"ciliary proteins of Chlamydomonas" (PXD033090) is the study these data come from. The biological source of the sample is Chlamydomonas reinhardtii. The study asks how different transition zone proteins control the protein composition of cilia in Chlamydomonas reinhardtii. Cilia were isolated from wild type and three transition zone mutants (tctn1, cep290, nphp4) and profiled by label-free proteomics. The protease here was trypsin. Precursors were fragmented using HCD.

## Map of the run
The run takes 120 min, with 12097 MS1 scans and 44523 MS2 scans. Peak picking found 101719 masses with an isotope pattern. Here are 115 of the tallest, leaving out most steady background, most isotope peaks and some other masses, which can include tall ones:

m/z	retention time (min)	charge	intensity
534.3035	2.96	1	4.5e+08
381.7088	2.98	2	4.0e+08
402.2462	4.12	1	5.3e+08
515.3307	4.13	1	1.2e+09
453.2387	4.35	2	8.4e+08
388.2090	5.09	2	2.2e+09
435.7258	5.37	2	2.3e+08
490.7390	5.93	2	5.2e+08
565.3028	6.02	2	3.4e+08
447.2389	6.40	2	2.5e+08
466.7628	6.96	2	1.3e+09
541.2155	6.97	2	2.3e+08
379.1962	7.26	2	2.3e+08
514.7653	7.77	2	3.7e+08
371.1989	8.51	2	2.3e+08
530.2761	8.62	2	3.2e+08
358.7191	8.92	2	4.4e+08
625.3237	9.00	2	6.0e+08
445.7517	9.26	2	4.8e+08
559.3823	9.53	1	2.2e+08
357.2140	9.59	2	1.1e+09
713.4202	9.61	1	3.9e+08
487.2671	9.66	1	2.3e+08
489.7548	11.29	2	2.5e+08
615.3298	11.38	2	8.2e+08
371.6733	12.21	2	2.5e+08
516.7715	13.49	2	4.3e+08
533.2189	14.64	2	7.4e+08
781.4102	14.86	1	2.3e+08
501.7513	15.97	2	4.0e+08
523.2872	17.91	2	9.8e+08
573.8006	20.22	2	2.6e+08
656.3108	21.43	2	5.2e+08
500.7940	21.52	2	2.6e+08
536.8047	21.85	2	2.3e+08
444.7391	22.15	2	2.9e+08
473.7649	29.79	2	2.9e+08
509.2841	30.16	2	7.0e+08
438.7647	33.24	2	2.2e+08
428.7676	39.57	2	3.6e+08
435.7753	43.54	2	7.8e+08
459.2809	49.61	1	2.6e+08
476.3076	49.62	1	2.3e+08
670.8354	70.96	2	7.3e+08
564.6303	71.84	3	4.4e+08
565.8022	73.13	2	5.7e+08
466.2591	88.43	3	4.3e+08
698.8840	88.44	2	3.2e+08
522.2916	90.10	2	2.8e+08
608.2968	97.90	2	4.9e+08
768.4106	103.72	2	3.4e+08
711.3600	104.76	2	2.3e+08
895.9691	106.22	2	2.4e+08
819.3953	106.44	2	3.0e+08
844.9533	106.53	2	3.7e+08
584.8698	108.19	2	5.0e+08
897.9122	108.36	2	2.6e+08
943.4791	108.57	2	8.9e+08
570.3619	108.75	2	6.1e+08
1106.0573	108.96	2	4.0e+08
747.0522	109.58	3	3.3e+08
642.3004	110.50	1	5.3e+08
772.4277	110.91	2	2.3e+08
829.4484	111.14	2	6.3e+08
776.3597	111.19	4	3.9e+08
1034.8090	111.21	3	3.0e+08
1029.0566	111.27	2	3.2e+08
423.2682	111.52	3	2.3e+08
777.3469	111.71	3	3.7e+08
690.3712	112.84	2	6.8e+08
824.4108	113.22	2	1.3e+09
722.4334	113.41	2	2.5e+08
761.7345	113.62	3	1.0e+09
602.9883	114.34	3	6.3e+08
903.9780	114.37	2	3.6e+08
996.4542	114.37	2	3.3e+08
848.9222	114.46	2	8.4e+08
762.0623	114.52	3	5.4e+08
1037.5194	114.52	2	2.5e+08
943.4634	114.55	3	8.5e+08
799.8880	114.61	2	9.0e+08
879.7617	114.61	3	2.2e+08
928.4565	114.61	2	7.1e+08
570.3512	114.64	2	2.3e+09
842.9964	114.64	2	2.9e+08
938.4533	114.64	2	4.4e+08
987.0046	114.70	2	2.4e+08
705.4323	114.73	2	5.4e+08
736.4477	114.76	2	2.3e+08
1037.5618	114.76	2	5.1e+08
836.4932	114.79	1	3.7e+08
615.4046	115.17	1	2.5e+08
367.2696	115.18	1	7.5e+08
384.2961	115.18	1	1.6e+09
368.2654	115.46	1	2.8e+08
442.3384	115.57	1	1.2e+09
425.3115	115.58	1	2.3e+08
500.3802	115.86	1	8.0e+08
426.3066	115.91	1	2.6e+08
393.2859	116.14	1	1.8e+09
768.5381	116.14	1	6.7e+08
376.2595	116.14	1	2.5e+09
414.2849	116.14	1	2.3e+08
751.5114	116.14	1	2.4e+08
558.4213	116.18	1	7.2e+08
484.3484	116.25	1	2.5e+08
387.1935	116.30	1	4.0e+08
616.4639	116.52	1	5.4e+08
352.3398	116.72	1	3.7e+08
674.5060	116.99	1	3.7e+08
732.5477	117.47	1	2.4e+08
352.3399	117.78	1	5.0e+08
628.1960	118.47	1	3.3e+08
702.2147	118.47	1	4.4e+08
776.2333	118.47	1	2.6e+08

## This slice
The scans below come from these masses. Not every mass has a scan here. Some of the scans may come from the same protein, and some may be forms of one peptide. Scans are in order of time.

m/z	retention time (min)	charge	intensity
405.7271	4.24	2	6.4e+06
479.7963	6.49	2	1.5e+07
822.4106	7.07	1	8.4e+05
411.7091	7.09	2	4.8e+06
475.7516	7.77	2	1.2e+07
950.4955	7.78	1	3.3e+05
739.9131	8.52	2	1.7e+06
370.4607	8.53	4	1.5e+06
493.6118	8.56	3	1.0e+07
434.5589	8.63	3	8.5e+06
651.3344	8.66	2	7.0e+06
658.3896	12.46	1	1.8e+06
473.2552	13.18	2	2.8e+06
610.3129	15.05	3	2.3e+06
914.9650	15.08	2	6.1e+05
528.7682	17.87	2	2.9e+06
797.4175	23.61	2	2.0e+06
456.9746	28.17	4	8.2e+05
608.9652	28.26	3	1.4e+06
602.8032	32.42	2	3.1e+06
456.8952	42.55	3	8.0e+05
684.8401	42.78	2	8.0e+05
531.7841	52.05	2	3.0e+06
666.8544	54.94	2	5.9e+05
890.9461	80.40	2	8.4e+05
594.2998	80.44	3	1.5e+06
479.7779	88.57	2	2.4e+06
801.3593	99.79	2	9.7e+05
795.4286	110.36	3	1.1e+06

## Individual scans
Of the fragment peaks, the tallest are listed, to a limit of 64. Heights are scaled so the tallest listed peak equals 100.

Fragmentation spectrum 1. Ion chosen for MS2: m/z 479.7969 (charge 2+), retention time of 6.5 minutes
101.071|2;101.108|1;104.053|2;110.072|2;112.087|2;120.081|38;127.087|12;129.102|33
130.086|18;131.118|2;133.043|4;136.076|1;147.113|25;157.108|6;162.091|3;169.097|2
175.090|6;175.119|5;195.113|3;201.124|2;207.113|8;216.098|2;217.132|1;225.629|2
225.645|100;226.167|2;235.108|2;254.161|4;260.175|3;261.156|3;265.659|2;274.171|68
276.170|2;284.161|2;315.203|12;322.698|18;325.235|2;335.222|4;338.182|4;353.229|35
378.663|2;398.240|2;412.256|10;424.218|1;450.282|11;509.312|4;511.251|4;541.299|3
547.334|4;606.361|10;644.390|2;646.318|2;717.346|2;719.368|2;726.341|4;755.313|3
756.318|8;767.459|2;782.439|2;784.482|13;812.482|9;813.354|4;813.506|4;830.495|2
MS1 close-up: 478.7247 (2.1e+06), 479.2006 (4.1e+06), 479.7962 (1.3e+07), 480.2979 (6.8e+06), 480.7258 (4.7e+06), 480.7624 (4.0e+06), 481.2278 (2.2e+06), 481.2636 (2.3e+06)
Peak annotations: y1 +K (147.113), y3 +PA (315.203), y4 +P (412.256), y5 +P (509.312), y6 +P (606.361), b2 +RP (254.161), b3 +V (353.229), b4 +P (450.282), b4++ (225.645), b5 +P (547.334), b5++ (274.171), b6 +P (644.390), b6++ (322.698), b8 +PA (812.482), y1-H2O (129.102), y1-NH3 (130.086), y2-NH3 (201.124), b3-H2O (335.222), b4-NH3++ (217.132), b5-NH3++ (265.659), a2 (226.167), a3 (325.235), a8 (784.482), int(PA) (169.097), int(PP) (195.113), imm. K (101.108), imm. R-NH3 (112.087)
Rank 1: RPVPPPPAK, 0.99
Source protein: Uncharacterized protein (CHLRE_09g387912v5, A0A2K3DDV8)

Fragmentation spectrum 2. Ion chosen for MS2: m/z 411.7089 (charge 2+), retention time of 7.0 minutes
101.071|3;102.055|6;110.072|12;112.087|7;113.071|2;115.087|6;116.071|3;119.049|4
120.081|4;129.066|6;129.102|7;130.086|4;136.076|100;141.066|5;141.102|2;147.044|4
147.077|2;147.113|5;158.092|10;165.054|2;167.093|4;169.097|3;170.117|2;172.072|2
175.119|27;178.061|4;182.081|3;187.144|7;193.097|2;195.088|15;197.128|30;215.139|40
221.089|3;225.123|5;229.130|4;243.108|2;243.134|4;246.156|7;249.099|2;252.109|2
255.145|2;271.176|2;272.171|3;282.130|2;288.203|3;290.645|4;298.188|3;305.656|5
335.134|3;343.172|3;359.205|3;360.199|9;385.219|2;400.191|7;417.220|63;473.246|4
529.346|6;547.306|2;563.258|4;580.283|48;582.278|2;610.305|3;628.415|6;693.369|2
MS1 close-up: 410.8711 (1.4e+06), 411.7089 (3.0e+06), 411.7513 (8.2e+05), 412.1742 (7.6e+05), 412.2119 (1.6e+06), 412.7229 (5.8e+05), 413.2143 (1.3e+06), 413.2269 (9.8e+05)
Peak annotations: y1 +R (175.119), y2 +A (246.156), y3 +N (360.199), y4 +G (417.220), y5 +Y (580.283), y5++ (290.645), y6 +L (693.369), b2 +EL (243.134), y1-NH3 (158.092), y2-NH3 (229.130), y3-NH3 (343.172), y4-NH3 (400.191), y5-NH3 (563.258), y5-NH3++ (282.130), b2-H2O (225.123), a1 (102.055), a2 (215.139), int(GN) (172.072), int(GNA) (243.108), int(YGN) (335.134), imm. R-NH3 (112.087), imm. Y (136.076)
Rank 1: ELYGNAR, 0.99
Source protein: Uncharacterized protein (CHLRE_09g387912v5, A0A2K3DDV8)

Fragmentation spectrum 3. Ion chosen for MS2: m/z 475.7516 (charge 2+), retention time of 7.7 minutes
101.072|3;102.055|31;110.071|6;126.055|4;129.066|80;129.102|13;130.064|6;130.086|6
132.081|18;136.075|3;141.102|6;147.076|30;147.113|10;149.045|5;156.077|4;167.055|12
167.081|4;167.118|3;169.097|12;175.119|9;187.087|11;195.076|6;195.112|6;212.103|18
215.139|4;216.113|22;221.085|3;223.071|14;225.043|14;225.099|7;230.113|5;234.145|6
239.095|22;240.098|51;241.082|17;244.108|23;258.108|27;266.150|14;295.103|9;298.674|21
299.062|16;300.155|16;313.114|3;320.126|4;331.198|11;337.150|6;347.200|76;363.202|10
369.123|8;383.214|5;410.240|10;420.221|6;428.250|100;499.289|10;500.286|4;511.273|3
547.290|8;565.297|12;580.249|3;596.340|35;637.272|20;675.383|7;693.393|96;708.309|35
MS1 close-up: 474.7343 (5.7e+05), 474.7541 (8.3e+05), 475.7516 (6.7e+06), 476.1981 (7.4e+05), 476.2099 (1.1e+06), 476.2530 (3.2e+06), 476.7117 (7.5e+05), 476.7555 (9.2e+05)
Peak annotations: y1 +K (147.113), y2 +S (234.145), y3 +P (331.198), y4 +P (428.250), y5 +A (499.289), y6 +P (596.340), y6++ (298.674), y7 +P (693.393), y7++ (347.200), b2 +EQ (258.108), y1-H2O (129.102), y1-NH3 (130.086), y4-H2O (410.240), y7-H2O (675.383), b2-H2O (240.098), b2-NH3 (241.082), b3-H2O (337.150), a1 (102.055), a2 (230.113), int(PA-CO) (141.102), int(PP-CO) (167.118), int(PA) (169.097), int(PP) (195.112), int(PPA) (266.150), int(PPAP) (363.202), int(PPAPPS) (547.290), imm. Q (101.072)
Rank 1: EQPPAPPSK, 0.99
Source protein: Uncharacterized protein (CHLRE_09g387912v5, A0A2K3DDV8)

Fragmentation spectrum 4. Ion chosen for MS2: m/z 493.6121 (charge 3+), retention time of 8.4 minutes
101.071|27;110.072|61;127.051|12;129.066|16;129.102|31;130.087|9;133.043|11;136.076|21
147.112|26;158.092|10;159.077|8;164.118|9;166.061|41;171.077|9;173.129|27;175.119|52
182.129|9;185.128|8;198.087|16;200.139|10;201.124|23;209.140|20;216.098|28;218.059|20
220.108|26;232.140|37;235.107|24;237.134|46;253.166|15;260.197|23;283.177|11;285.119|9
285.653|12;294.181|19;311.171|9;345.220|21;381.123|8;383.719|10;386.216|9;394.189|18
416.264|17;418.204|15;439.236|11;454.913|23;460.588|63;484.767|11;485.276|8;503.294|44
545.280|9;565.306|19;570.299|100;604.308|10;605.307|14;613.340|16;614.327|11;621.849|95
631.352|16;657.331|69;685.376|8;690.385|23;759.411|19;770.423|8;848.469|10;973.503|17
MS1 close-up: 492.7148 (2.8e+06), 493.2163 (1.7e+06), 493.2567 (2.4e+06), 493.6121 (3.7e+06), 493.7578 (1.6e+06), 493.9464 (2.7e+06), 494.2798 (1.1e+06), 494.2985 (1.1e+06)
Peak annotations: y1 +R (175.119), y3 +AV (345.220), y4 +A (416.264), y5 +S (503.294), y6 +Q (631.352), y10 (973.503), y11++ +R (565.306), y12++ +L (621.849), y13++ +H (690.385), y13+++ (460.588), b2 +VH (237.134), b8 (848.469), y1-NH3 (158.092), y6-H2O (613.340), y6-NH3 (614.327), a2 (209.140), imm. Q (101.071), imm. H (110.072)
Rank 1: VHLRPSSAQSAAVR, 0.99
Source protein: Uncharacterized protein (CHLRE_09g387912v5, A0A2K3DDV8)
Probably mixed in: GASLSPSPNR/2 at m/z 493.26, with b2 (129.066), b3 (216.098), y3 (386.216), y5 (570.299), y6 (657.331)

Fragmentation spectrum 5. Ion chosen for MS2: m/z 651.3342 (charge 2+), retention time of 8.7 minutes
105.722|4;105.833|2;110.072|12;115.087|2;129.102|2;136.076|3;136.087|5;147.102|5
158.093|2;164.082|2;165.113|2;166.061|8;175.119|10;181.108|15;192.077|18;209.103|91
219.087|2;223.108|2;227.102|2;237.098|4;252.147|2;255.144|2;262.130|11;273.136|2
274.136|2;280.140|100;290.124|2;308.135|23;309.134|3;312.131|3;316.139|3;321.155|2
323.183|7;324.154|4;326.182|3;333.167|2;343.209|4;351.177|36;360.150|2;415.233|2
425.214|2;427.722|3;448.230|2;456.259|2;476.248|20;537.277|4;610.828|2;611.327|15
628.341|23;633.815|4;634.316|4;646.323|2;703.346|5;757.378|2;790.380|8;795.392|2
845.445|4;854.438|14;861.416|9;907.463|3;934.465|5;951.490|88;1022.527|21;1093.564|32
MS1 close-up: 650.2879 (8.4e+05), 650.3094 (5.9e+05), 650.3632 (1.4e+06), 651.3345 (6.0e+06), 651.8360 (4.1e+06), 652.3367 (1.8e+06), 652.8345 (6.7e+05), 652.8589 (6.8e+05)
Peak annotations: y1 +R (175.119), y3 +PA (343.209), y6 +PST (628.341), y7 +E (757.378), y8 +P (854.438), y8++ (427.722), y9 +P (951.490), y9++ (476.248), y10 +A (1022.527), y11 +A (1093.564), b2 +AH (209.103), b3 +A (280.140), b4 +A (351.177), b5 +P (448.230), y1-NH3 (158.093), y3-NH3 (326.182), y9-NH3 (934.465), b3-H2O (262.130), b4-H2O (333.167), a2 (181.108), a3 (252.147), a4 (323.183), int(PE) (227.102), int(PPE) (324.154), imm. H (110.072)
Rank 1: AHAAPPEPSTPAR, 0.99
Source protein: Uncharacterized protein (CHLRE_09g387912v5, A0A2K3DDV8)

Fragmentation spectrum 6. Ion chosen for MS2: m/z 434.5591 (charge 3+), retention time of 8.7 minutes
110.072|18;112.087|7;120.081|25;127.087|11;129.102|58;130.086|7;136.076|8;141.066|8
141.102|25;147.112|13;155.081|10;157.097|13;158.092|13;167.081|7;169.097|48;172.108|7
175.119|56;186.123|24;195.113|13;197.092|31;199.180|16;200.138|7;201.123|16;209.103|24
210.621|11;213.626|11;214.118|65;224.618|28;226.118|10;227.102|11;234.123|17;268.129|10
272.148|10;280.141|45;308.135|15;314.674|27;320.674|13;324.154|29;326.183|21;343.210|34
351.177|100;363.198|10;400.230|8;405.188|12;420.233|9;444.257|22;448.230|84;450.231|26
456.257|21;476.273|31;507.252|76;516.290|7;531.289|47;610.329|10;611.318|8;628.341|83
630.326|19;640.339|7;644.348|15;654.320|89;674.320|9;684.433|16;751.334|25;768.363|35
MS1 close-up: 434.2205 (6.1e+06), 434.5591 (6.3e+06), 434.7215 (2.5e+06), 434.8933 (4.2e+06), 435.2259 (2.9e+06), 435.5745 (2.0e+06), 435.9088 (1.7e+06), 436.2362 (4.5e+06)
The same neutral mass as scan 5, in a different charge state and at about the same time. Shared peaks include scan 5's b2, b3, b4, b5, y1, y3 and y6.
Peak annotations: y1 +R (175.119), y3 +PA (343.210), y3++ (172.108), y4 +T (444.257), y5 +S (531.289), y6 +P (628.341), y6++ (314.674), b2 +AH (209.103), b3 +A (280.141), b4 +A (351.177), b5 +P (448.230), b5++ (224.618), b7 +PE (674.320), y1-NH3 (158.092), y3-NH3 (326.183), y4-H2O++ (213.626), y4-NH3++ (214.118), y6-H2O (610.329), y6-NH3 (611.318), a5 (420.233), int(AP-CO) (141.102), int(AP) (169.097), int(PP) (195.113), int(PE) (227.102), int(PPE) (324.154), imm. H (110.072), imm. R-NH3 (112.087)
Rank 1: AHAAPPEPSTPAR, 0.99
Source protein: Uncharacterized protein (CHLRE_09g387912v5, A0A2K3DDV8)

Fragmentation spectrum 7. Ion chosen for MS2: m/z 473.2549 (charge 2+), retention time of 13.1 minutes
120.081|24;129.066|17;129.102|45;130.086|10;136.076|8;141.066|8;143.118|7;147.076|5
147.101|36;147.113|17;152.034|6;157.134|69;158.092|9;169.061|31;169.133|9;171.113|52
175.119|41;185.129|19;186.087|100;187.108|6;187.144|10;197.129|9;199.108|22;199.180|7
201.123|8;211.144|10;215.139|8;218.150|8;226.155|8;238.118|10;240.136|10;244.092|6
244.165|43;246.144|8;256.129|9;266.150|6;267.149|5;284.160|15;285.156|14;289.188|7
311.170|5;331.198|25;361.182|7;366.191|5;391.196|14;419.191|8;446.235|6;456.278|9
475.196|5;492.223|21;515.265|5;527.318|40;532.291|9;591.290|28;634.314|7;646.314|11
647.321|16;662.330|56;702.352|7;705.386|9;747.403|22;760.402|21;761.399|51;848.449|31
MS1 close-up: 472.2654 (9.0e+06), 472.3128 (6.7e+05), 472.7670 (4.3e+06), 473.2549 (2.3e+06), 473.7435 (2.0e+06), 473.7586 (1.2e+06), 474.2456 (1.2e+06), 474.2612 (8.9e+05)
Peak annotations: y1 +K (147.113), y2 +P (244.165), y3 +S (331.198), y5 +PV (527.318), y7 +GY (747.403), y8 +T (848.449), b2 +PT (199.108), b3 +G (256.129), b4 +Y (419.191), b7 +PVS (702.352), y1-H2O (129.102), y1-NH3 (130.086), y2-H2O (226.155), b3-H2O (238.118), a2 (171.113), a4 (391.196), int(PVS-H2O) (266.150), int(PVS) (284.160), imm. Y (136.076)
Rank 1: PTGYPVSPK, 0.99
Source protein: Uncharacterized protein (CHLRE_09g387912v5, A0A2K3DDV8)

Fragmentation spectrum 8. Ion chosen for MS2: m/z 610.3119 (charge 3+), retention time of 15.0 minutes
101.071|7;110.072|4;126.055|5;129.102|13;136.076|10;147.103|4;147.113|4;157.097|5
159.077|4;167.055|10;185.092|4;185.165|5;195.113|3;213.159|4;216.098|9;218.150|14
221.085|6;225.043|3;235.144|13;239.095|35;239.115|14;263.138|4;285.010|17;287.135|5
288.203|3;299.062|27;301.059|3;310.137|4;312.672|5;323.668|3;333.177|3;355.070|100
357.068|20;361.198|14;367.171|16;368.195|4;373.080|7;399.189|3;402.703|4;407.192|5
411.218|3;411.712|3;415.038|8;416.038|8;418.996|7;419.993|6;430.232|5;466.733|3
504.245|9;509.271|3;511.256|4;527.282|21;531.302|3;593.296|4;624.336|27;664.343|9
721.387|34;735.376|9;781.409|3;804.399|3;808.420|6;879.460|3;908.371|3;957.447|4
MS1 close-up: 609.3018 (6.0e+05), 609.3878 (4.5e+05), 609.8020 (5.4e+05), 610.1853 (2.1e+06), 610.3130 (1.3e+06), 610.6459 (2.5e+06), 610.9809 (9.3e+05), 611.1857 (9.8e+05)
Peak annotations: y1 +K (147.113), y2 +A (218.150), y3 +D (333.177), y4 +P (430.232), y5 +P (527.282), y6 +P (624.336), y6++ (312.672), y7 +P (721.387), y7++ (361.198), y8 +S (808.420), y9 +A (879.460), b2 +TH (239.115), b3 +Q (367.171), b6 +PTV (664.343), b7 +A (735.376), b7++ (368.195), b8++ +S (411.712), b10++ +QA (511.256), y1-H2O (129.102), y5-H2O (509.271), b6-H2O++ (323.668), b8-H2O (804.399), b8-H2O++ (402.703), b9-H2O++ (466.733), int(ASQ) (287.135), int(PPPD) (407.192), int(PPPPD) (504.245), imm. Q (101.071), imm. H (110.072)
Rank 1: THQPTVASQASPPPPDAK, 0.99
Source protein: Uncharacterized protein (CHLRE_09g387912v5, A0A2K3DDV8)

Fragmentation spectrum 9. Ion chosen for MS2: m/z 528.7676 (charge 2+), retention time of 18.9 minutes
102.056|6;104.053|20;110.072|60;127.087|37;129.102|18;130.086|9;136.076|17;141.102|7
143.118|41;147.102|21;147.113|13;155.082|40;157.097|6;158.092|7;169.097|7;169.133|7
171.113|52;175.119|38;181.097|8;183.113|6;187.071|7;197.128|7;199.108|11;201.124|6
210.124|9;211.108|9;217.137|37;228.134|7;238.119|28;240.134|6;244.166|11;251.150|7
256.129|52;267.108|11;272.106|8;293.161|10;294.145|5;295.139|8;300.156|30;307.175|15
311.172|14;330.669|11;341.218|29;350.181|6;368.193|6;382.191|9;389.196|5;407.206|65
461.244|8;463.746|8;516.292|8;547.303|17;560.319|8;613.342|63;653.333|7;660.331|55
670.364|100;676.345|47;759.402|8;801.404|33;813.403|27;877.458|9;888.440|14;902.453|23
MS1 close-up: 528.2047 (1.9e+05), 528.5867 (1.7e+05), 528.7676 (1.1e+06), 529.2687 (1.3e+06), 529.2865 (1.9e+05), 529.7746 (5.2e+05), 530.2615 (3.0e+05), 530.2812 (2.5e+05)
Peak annotations: y1 +R (175.119), y6 (516.292), y7 +P (613.342), y7++ (307.175), y8 +G (670.364), y9 +M (801.404), y10 +T (902.453), b2 +GP (155.082), b3 +T (256.129), y1-NH3 (158.092), y8-NH3 (653.333), b3-H2O (238.119), a2 (127.087), a3 (228.134), imm. M (104.053)
Rank 1: GPTMGPGGGGLR, 0.99
Source protein: Uncharacterized protein (CHLRE_09g387912v5, A0A2K3DDV8)
Probably mixed in: MLHEQLMR/2 at m/z 529.27, with b3 (382.191), y4 (547.303), y5 (676.345), y6 (813.403)

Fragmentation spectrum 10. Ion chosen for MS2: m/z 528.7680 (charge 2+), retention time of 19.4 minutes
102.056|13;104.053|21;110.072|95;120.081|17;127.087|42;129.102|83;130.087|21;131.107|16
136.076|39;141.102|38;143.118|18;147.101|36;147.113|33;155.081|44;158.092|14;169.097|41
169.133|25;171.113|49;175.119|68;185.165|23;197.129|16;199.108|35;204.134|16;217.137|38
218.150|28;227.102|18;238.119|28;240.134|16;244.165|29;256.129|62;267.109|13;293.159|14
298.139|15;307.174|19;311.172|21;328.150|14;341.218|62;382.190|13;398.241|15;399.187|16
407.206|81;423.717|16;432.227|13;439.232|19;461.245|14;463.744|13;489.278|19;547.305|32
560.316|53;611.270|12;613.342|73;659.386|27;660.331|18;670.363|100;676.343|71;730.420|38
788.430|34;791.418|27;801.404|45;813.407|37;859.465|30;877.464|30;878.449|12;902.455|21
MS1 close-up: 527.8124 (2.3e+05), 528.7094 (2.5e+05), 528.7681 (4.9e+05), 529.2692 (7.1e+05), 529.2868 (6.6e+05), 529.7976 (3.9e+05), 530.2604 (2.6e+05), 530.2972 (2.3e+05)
Same precursor as scan 9. Shared peaks include that scan's b2, b3, y1, y7, y7++, y8, y9 and y10.
Peak annotations: y1 +R (175.119), y7 (613.342), y7++ (307.174), y8 +G (670.363), y9 +M (801.404), y10 +T (902.455), b2 +GP (155.081), b3 +T (256.129), y1-NH3 (158.092), b3-H2O (238.119), a2 (127.087), int(PGGGGL) (439.232), imm. M (104.053)
Rank 1: GPTMGPGGGGLR, 0.90
Source protein: Uncharacterized protein (CHLRE_09g387912v5, A0A2K3DDV8)

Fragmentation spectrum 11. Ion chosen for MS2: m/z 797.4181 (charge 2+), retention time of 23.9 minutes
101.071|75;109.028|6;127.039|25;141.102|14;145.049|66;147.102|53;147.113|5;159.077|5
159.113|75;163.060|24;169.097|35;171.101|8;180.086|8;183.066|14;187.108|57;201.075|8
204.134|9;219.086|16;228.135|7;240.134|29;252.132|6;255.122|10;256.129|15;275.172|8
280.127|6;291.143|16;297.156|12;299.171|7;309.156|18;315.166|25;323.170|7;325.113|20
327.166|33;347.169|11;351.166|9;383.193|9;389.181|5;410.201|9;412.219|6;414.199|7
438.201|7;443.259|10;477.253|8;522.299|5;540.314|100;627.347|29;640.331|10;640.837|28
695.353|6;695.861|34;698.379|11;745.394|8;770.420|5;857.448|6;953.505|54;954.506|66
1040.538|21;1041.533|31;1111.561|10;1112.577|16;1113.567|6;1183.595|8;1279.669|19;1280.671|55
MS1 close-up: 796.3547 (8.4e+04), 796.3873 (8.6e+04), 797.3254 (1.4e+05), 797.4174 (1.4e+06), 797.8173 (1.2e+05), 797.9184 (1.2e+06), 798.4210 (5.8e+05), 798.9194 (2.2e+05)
Peak annotations: y1 +K (147.113), y3 +GA (275.172), y5 +PA (443.259), y6 +P (540.314), y7 +S (627.347), y8 +A (698.379), y11 +PSA (953.505), y11++ (477.253), y12 +S (1040.538), y15 +PAA (1279.669), y15++ (640.331), b2 +SV (187.108), b3 +Q (315.166), b4 +P (412.219), y16-H2O++ (695.353), b2-H2O (169.097), b3-H2O (297.156), a2 (159.113), int(AS) (159.077), int(VQ) (228.135), int(PAA) (240.134), int(ASP) (256.129), int(PPAG) (323.170), int(PAAS) (327.166), int(PSAAS) (414.199), imm. Q (101.071)
Rank 1: SVQPAASPSAASPPAGAK, 0.99
Source protein: Uncharacterized protein (CHLRE_09g387912v5, A0A2K3DDV8)

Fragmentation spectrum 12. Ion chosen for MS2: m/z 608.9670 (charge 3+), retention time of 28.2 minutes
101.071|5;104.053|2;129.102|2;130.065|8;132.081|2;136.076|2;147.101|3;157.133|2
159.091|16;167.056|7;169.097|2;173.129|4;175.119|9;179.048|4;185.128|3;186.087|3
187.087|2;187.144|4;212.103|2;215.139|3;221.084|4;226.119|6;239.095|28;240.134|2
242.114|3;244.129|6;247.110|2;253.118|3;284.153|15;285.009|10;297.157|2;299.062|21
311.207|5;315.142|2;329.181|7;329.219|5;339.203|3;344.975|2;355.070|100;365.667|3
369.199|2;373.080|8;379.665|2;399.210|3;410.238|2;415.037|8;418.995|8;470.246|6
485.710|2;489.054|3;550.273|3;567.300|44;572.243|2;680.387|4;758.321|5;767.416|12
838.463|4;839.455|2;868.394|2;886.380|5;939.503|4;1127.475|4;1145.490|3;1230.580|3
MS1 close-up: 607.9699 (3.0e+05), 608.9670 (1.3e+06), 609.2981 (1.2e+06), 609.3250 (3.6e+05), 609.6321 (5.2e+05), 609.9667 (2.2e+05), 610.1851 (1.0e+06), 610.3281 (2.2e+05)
Peak annotations: y1 +R (175.119), y3 +SH (399.210), y4 +A (470.246), y5 +P (567.300), y5++ (284.153), y6 +L (680.387), y7 +S (767.416), y9 +TA (939.503), b2 +GQ (186.087), b5 +DRD (572.243), b6 +W (758.321), b6++ (379.665), b7 +Q (886.380), b10 +TAS (1145.490), y5-NH3 (550.273), imm. Q (101.071), imm. W (159.091)
Rank 1: GQDRDWQTASLPASHR, 0.99
Source protein: Uncharacterized protein (CHLRE_09g387912v5, A0A2K3DDV8)

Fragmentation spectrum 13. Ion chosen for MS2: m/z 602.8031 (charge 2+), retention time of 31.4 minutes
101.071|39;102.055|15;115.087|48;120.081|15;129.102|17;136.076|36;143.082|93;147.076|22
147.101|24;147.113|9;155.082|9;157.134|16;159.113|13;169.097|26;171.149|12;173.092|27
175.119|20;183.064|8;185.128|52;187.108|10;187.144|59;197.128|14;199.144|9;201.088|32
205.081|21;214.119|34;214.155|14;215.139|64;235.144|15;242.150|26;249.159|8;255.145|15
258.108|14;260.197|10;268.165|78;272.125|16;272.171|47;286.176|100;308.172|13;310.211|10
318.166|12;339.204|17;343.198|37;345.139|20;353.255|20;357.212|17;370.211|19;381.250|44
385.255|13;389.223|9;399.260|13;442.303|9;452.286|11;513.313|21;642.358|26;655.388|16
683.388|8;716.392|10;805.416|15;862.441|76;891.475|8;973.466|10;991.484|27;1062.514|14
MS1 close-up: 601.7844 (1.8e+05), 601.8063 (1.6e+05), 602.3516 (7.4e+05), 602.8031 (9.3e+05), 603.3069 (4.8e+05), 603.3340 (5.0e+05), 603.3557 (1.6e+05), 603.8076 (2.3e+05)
Peak annotations: y1 +R (175.119), y2 +P (272.171), y3 +L (385.255), y4 +Q (513.313), y5 +E (642.358), y6 +Y (805.416), y7 +G (862.441), y8 +E (991.484), y9 +A (1062.514), b2 +AA (143.082), b3 +A (214.119), y2-NH3 (255.145), y8-H2O (973.466), a2 (115.087), int(AEG) (258.108), int(AAE) (272.125), int(QLP) (339.204), imm. Q (101.071), imm. E (102.055), imm. Y (136.076)
Rank 1: AAAEGYEQLPR, 0.99
Source protein: Uncharacterized protein (CHLRE_09g387912v5, A0A2K3DDV8)

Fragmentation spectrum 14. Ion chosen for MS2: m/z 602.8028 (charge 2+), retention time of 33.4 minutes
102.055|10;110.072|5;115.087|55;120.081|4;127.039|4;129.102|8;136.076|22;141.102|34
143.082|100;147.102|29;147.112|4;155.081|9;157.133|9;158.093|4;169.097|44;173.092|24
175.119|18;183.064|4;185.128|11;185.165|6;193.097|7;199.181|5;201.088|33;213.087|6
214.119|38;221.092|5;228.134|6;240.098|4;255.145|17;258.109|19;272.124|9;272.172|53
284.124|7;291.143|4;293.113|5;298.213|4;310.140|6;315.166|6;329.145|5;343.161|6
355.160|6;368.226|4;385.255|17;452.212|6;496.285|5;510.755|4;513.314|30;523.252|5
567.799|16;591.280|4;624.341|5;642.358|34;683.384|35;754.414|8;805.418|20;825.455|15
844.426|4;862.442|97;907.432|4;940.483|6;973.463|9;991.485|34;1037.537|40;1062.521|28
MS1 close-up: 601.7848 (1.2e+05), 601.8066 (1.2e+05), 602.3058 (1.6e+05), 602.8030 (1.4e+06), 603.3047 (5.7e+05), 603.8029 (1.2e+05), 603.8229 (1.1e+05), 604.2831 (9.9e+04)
Same precursor as scan 13, but 2 min later. Shared peaks include that scan's y2, y3, y4, y5, y6, y7, y8 and y9.
Peak annotations: y1 +R (175.119), y2 +P (272.172), y3 +L (385.255), y4 +Q (513.314), y5 +E (642.358), y6 +Y (805.418), y7 +G (862.442), y8 +E (991.485), y9 +A (1062.521), b2 +AA (143.082), b3 +A (214.119), b4 +E (343.161), y1-NH3 (158.093), y2-NH3 (255.145), y3-NH3 (368.226), y4-NH3 (496.285), y5-H2O (624.341), y7-H2O (844.426), y9-NH3++ (523.252), a2 (115.087), a4 (315.166), int(AE-CO) (173.092), int(GY-CO) (193.097), int(AE) (201.088), int(GY) (221.092), int(EQ-H2O) (240.098), int(EQ) (258.109), int(AAE) (272.124), int(YE) (293.113), int(AAEG) (329.145), imm. E (102.055), imm. Y (136.076)
Rank 1: AAAEGYEQLPR, 0.99
Source protein: Uncharacterized protein (CHLRE_09g387912v5, A0A2K3DDV8)

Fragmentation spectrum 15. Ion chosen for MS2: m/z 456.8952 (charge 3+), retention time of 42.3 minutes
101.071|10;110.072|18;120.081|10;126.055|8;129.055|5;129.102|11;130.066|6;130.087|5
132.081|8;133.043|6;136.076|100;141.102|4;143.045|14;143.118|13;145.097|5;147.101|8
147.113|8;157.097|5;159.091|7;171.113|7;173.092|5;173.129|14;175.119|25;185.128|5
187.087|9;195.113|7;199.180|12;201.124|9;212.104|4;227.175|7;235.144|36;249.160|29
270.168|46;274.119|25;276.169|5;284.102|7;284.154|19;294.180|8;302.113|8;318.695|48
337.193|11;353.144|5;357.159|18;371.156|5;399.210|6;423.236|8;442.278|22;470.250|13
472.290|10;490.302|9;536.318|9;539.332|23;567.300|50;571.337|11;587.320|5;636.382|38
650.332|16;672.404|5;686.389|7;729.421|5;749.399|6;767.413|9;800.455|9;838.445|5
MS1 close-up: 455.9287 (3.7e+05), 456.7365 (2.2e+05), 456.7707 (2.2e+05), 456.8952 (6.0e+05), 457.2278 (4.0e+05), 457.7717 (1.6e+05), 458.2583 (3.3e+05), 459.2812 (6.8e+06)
Relative to scan 12, the neutral mass is about 456.22 Da lighter. The peaks in common include that scan's y1, y3, y4, y5, y5++ and y7. Shifted by that mass: scan 12's b6 to 302.113 (b2 here).
Peak annotations: y1 +R (175.119), y3 +SH (399.210), y4 +A (470.250), y5 +P (567.300), y5++ (284.154), y7 +SL (767.413), y8 +A (838.445), b2 +DW (302.113), y7-H2O (749.399), b2-H2O (284.102), a2 (274.119), imm. Q (101.071), imm. H (110.072), imm. W (159.091)
Rank 1: DWQTASLPASHR, 0.99
Source protein: Uncharacterized protein (CHLRE_09g387912v5, A0A2K3DDV8)

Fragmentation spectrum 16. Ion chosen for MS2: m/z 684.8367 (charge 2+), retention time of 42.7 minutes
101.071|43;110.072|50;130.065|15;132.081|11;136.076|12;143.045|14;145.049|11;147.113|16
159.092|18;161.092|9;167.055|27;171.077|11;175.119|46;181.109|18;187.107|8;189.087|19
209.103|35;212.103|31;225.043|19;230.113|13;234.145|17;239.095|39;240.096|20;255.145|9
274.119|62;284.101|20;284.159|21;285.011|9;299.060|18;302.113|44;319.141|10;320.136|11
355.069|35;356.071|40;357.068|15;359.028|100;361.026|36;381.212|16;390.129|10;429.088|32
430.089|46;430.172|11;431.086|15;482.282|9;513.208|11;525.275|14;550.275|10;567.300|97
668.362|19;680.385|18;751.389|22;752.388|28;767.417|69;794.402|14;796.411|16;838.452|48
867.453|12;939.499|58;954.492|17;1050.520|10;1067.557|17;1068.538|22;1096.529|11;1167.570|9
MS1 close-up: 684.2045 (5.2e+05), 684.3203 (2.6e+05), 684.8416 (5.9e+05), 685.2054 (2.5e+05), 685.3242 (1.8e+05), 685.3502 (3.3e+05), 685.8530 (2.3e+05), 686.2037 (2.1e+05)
Same neutral mass as scan 15, in a different charge state and at about the same time. The peaks in common include scan 15's b2, y1, y5, y7 and y8.
Peak annotations: y1 +R (175.119), y5 (567.300), y6 +L (680.385), y7 +S (767.417), y8 +A (838.452), y9 +T (939.499), y10 +Q (1067.557), b2 +DW (302.113), b3 +Q (430.172), y5-NH3 (550.275), y10-H2O++ (525.275), b2-H2O (284.101), b4-H2O (513.208), a2 (274.119), imm. Q (101.071), imm. H (110.072), imm. W (159.092)
Rank 1: DWQTASLPASHR, 0.99
Source protein: Uncharacterized protein (CHLRE_09g387912v5, A0A2K3DDV8)
Probably mixed in: STLNSAQSTVFSK/2 at m/z 685.36, with y1 (147.113), b2 (189.087), y2 (234.145), y3 (381.212), y6 (668.362), y8 (867.453), y9 (954.492), y10 (1068.538)

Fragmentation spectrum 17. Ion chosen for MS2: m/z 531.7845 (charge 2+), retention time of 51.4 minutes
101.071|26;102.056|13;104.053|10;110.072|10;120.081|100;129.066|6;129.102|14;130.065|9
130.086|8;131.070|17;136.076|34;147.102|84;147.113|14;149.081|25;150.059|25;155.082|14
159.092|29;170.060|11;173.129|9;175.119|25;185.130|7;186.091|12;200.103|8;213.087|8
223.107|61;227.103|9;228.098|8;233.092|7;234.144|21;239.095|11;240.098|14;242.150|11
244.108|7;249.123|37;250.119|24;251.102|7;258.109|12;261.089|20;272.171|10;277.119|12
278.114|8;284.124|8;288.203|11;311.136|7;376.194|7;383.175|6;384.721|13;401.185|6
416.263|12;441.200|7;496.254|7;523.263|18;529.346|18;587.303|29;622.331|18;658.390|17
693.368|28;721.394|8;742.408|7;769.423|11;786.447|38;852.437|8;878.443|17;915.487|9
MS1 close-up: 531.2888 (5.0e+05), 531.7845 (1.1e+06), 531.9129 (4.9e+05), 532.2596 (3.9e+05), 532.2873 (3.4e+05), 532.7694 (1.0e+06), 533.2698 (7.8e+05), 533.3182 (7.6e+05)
Peak annotations: y1 +R (175.119), y2 +L (288.203), y3 +Q (416.263), y4 +L (529.346), y5 +E (658.390), y6 +Q (786.447), y7 +E (915.487), b2 +FE (277.119), y6-NH3 (769.423), y6-H2O++ (384.721), a2 (249.123), precursor-NH3++ (523.263), imm. Q (101.071), imm. E (102.056), imm. F (120.081)
Rank 1: FEQELQLR, 0.99
Source protein: Uncharacterized protein (CHLRE_09g387912v5, A0A2K3DDV8)

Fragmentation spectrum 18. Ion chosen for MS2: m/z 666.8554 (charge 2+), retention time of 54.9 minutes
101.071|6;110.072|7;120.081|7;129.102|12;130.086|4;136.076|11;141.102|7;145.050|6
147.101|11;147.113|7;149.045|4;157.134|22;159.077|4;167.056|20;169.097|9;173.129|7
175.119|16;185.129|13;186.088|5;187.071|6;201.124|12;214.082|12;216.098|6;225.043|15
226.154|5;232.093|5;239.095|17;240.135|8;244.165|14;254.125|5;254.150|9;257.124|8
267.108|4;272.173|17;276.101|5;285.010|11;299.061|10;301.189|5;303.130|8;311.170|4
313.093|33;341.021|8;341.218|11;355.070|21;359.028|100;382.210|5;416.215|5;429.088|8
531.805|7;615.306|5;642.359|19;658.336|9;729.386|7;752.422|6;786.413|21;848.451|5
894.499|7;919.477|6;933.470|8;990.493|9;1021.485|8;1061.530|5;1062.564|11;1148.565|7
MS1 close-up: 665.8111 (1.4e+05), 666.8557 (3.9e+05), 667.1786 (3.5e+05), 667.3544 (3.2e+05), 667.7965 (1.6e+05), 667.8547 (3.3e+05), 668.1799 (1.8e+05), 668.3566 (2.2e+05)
Peak annotations: y1 +R (175.119), y8 (1062.564), b2-NH3 (254.125), precursor-NH3++ (658.336), imm. Q (101.071), imm. F (120.081)
Rank 1: NRFEQELQLR, 0.60
Source protein: Uncharacterized protein (CHLRE_09g387912v5, A0A2K3DDV8), if the peptide is right

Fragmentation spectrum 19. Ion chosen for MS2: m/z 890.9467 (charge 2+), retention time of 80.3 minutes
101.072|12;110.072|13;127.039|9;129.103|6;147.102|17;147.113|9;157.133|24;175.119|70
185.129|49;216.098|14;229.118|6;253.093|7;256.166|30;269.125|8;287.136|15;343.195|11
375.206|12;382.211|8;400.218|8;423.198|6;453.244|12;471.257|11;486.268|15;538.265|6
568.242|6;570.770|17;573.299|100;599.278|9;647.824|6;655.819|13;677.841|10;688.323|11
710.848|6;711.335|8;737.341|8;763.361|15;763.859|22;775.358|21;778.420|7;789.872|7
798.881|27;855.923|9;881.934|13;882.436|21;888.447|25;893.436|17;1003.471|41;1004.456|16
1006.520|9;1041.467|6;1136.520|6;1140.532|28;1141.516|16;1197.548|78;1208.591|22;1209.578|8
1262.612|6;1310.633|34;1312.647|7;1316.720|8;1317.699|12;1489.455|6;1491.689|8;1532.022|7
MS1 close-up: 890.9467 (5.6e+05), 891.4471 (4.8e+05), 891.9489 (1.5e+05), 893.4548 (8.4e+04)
Peak annotations: y1 +R (175.119), y4 +PVD (486.268), y5 +S (573.299), y6 +D (688.323), y7 +S (775.358), y8 +L (888.447), y9 +D (1003.471), y10 +H (1140.532), y10++ (570.770), y11 +G (1197.548), y11++ (599.278), y12 +L (1310.633), y12++ (655.819), y14++ +SQ (763.361), y15++ +A (798.881), b2 +AL (185.129), b3 +A (256.166), b4 +S (343.195), b5 +Q (471.257), b8 +LGH (778.420), b12 (1208.591), y13-H2O++ (710.848), y13-NH3++ (711.335), y15-H2O++ (789.872), b5-H2O (453.244), a2 (157.133), precursor-H2O++ (881.934), precursor-NH3++ (882.436), int(SQ) (216.098), int(DL) (229.118), int(HD) (253.093), int(ASQ-H2O) (269.125), int(ASQ) (287.136), int(LASQ) (400.218), int(LGHD) (423.198), imm. Q (101.072), imm. H (110.072), y14++ isotope (763.859)
Rank 1: ALASQLGHDLSDSPVDR, 0.99
Source protein: Uncharacterized protein (CHLRE_09g387912v5, A0A2K3DDV8)

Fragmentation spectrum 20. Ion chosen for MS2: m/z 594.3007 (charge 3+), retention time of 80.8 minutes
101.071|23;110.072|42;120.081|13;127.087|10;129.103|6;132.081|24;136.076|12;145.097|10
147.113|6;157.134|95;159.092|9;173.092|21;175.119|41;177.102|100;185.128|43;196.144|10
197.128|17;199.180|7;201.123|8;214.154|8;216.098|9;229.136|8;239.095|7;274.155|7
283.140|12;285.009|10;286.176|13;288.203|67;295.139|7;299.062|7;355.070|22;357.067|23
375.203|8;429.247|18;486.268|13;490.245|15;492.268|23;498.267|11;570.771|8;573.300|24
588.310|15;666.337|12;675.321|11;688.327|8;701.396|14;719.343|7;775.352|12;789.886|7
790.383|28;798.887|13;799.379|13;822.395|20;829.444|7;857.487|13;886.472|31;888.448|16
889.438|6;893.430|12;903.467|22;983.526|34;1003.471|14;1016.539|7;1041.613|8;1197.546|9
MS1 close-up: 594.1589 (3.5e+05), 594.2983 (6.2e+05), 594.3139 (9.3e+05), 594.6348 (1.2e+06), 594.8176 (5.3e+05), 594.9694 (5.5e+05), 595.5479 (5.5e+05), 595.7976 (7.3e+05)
Same neutral mass as scan 19, in a different charge state and at about the same time. Recurring here: that scan's y5, y6, y7, y8, y9, y10++, y11 and y15++.
Peak annotations: y1 +R (175.119), y4 +PVD (486.268), y5 +S (573.300), y6 +D (688.327), y7 +S (775.352), y8 +L (888.448), y9 +D (1003.471), y10++ +H (570.771), y11 +G (1197.546), y15++ (798.887), b2 +AL (185.128), y15-H2O++ (789.886), a2 (157.134), imm. Q (101.071), imm. H (110.072)
Rank 1: ALASQLGHDLSDSPVDR, 0.99
Source protein: Uncharacterized protein (CHLRE_09g387912v5, A0A2K3DDV8)

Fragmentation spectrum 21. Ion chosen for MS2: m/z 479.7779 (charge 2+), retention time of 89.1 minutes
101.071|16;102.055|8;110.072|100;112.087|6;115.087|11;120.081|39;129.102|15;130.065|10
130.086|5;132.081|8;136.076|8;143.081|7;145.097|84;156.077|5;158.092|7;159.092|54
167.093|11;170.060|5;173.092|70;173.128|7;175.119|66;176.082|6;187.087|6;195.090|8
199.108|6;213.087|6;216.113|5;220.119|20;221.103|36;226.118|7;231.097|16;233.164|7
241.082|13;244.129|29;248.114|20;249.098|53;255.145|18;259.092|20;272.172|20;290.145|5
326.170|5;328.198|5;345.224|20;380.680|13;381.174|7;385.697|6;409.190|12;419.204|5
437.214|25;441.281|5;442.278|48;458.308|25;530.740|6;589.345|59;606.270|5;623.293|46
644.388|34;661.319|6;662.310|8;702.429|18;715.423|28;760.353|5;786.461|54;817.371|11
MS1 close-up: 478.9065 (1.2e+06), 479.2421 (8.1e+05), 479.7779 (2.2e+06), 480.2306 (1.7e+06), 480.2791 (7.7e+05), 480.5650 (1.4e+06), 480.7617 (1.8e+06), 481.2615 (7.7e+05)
Peak annotations: y1 +R (175.119), y3 +GL (345.224), y4 +L (458.308), y5 +W (644.388), y6 +A (715.423), y7 +A (786.461), b2 +TA (173.092), b3 +A (244.129), y1-NH3 (158.092), y3-NH3 (328.198), y4-NH3 (441.281), b3-H2O (226.118), a2 (145.097), imm. R-NH3 (112.087), imm. W (159.092)
Rank 1: TAAAWLGLR, 0.99
Source protein: Uncharacterized protein (CHLRE_09g387912v5, A0A2K3DDV8)
Probably mixed in: QHLGWGHWFDR/3 at m/z 480.23, with y2 (290.145), y3 (437.214), y4 (623.293), y5 (760.353), y6 (817.371)

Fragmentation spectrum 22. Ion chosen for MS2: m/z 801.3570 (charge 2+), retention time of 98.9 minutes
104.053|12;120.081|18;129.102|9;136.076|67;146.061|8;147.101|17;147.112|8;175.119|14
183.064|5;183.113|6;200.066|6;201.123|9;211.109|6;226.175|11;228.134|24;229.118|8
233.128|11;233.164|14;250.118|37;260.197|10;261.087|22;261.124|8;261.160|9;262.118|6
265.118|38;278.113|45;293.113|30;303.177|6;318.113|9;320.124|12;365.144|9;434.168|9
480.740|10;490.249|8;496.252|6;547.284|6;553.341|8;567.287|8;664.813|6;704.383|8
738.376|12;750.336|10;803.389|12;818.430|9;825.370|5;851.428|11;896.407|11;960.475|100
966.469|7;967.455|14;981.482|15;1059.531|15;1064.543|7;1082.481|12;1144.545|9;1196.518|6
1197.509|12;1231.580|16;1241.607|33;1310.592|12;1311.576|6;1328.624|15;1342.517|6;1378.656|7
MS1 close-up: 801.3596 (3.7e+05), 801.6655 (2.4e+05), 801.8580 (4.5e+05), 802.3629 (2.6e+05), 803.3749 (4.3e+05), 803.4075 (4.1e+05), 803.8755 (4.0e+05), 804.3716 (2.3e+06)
Peak annotations: y1 +R (175.119), y4 +SFS (496.252), y5 +A (567.287), y9 (966.469), y11 +DD (1196.518), b2 +YE (293.113), a2 (265.118), imm. F (120.081), imm. Y (136.076)
Rank 1: YELDDDGNLASFSR, 0.99
Source protein: Uncharacterized protein (CHLRE_09g387912v5, A0A2K3DDV8)
Probably mixed in: LFEDMAAYDATAER/2 at m/z 801.86, with b2 (261.160), y5 (547.284), y7 (825.370), y8 (896.407), y9 (967.455)

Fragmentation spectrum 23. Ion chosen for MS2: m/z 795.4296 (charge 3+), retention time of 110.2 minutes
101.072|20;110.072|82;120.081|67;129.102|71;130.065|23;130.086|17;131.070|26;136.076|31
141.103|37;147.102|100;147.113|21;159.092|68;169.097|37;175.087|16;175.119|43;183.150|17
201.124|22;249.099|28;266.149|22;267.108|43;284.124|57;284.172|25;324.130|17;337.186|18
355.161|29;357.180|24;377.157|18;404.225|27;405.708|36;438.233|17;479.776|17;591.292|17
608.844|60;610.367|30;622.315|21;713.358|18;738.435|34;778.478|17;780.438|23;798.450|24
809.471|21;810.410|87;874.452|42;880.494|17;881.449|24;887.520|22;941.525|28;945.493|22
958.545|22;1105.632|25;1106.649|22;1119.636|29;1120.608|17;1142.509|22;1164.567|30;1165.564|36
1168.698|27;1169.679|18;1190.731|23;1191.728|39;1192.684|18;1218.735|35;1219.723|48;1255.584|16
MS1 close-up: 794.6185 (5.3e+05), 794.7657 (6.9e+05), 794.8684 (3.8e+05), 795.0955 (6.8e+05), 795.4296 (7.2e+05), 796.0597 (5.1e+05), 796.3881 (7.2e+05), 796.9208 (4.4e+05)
Peak annotations: y1 +R (175.119), y4 +SAA (404.225), y7 +PPD (713.358), y7++ (357.180), y8 +P (810.410), y8++ (405.708), y9 +A (881.449), y12 +PAD (1164.567), b8 (798.450), b11 +PPL (1105.632), b8-H2O (780.438), y12 isotope (1165.564)
Rank 1: RLGAELGTPPLLPADAPPPDSAAR isolated at M+2, 0.90
Source protein: Uncharacterized protein (CHLRE_09g387912v5, A0A2K3DDV8)

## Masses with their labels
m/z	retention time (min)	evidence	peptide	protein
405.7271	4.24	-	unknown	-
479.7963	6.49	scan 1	RPVPPPPAK	Uncharacterized protein (A0A2K3DDV8)
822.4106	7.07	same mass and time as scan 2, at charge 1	ELYGNAR	Uncharacterized protein (A0A2K3DDV8)
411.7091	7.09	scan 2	ELYGNAR	Uncharacterized protein (A0A2K3DDV8)
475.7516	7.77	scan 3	EQPPAPPSK	Uncharacterized protein (A0A2K3DDV8)
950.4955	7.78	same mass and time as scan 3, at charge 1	EQPPAPPSK	Uncharacterized protein (A0A2K3DDV8)
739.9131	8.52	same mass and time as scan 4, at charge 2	VHLRPSSAQSAAVR	Uncharacterized protein (A0A2K3DDV8)
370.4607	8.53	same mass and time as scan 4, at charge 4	VHLRPSSAQSAAVR	Uncharacterized protein (A0A2K3DDV8)
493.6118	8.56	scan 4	VHLRPSSAQSAAVR	Uncharacterized protein (A0A2K3DDV8)
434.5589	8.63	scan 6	AHAAPPEPSTPAR	Uncharacterized protein (A0A2K3DDV8)
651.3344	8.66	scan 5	AHAAPPEPSTPAR	Uncharacterized protein (A0A2K3DDV8)
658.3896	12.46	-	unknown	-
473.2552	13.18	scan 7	PTGYPVSPK	Uncharacterized protein (A0A2K3DDV8)
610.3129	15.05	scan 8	THQPTVASQASPPPPDAK	Uncharacterized protein (A0A2K3DDV8)
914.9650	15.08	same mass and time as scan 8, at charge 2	THQPTVASQASPPPPDAK	Uncharacterized protein (A0A2K3DDV8)
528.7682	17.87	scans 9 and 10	GPTMGPGGGGLR	Uncharacterized protein (A0A2K3DDV8)
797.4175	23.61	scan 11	SVQPAASPSAASPPAGAK	Uncharacterized protein (A0A2K3DDV8)
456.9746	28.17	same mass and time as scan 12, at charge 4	GQDRDWQTASLPASHR	Uncharacterized protein (A0A2K3DDV8)
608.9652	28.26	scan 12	GQDRDWQTASLPASHR	Uncharacterized protein (A0A2K3DDV8)
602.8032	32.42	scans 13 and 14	AAAEGYEQLPR	Uncharacterized protein (A0A2K3DDV8)
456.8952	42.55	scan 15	DWQTASLPASHR	Uncharacterized protein (A0A2K3DDV8)
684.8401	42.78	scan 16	DWQTASLPASHR	Uncharacterized protein (A0A2K3DDV8)
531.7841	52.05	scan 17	FEQELQLR	Uncharacterized protein (A0A2K3DDV8)
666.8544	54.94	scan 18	NRFEQELQLR (uncertain)	Uncharacterized protein (A0A2K3DDV8), if the peptide is right
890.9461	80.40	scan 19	ALASQLGHDLSDSPVDR	Uncharacterized protein (A0A2K3DDV8)
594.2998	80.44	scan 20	ALASQLGHDLSDSPVDR	Uncharacterized protein (A0A2K3DDV8)
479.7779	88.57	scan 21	TAAAWLGLR	Uncharacterized protein (A0A2K3DDV8)
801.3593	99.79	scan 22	YELDDDGNLASFSR	Uncharacterized protein (A0A2K3DDV8)
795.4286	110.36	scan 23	RLGAELGTPPLLPADAPPPDSAAR isolated at M+2	Uncharacterized protein (A0A2K3DDV8)

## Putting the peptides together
- Scans 1, 2, 3, 4, 5, 6, 7, 8, 9, 10, 11, 12, 13, 14, 15, 16, 17, 19, 20, 21, 22 and 23: 17 peptides of Uncharacterized protein (CHLRE_09g387912v5, A0A2K3DDV8). These scans cover residues 8-23, 76-87, 125-132, 253-286, 361-384, 412-428, 441-447, 468-476, 479-505, 513-530, 585-597, 608-616 and 803-816 of its 1492 residues. Scan 18 may belong here too.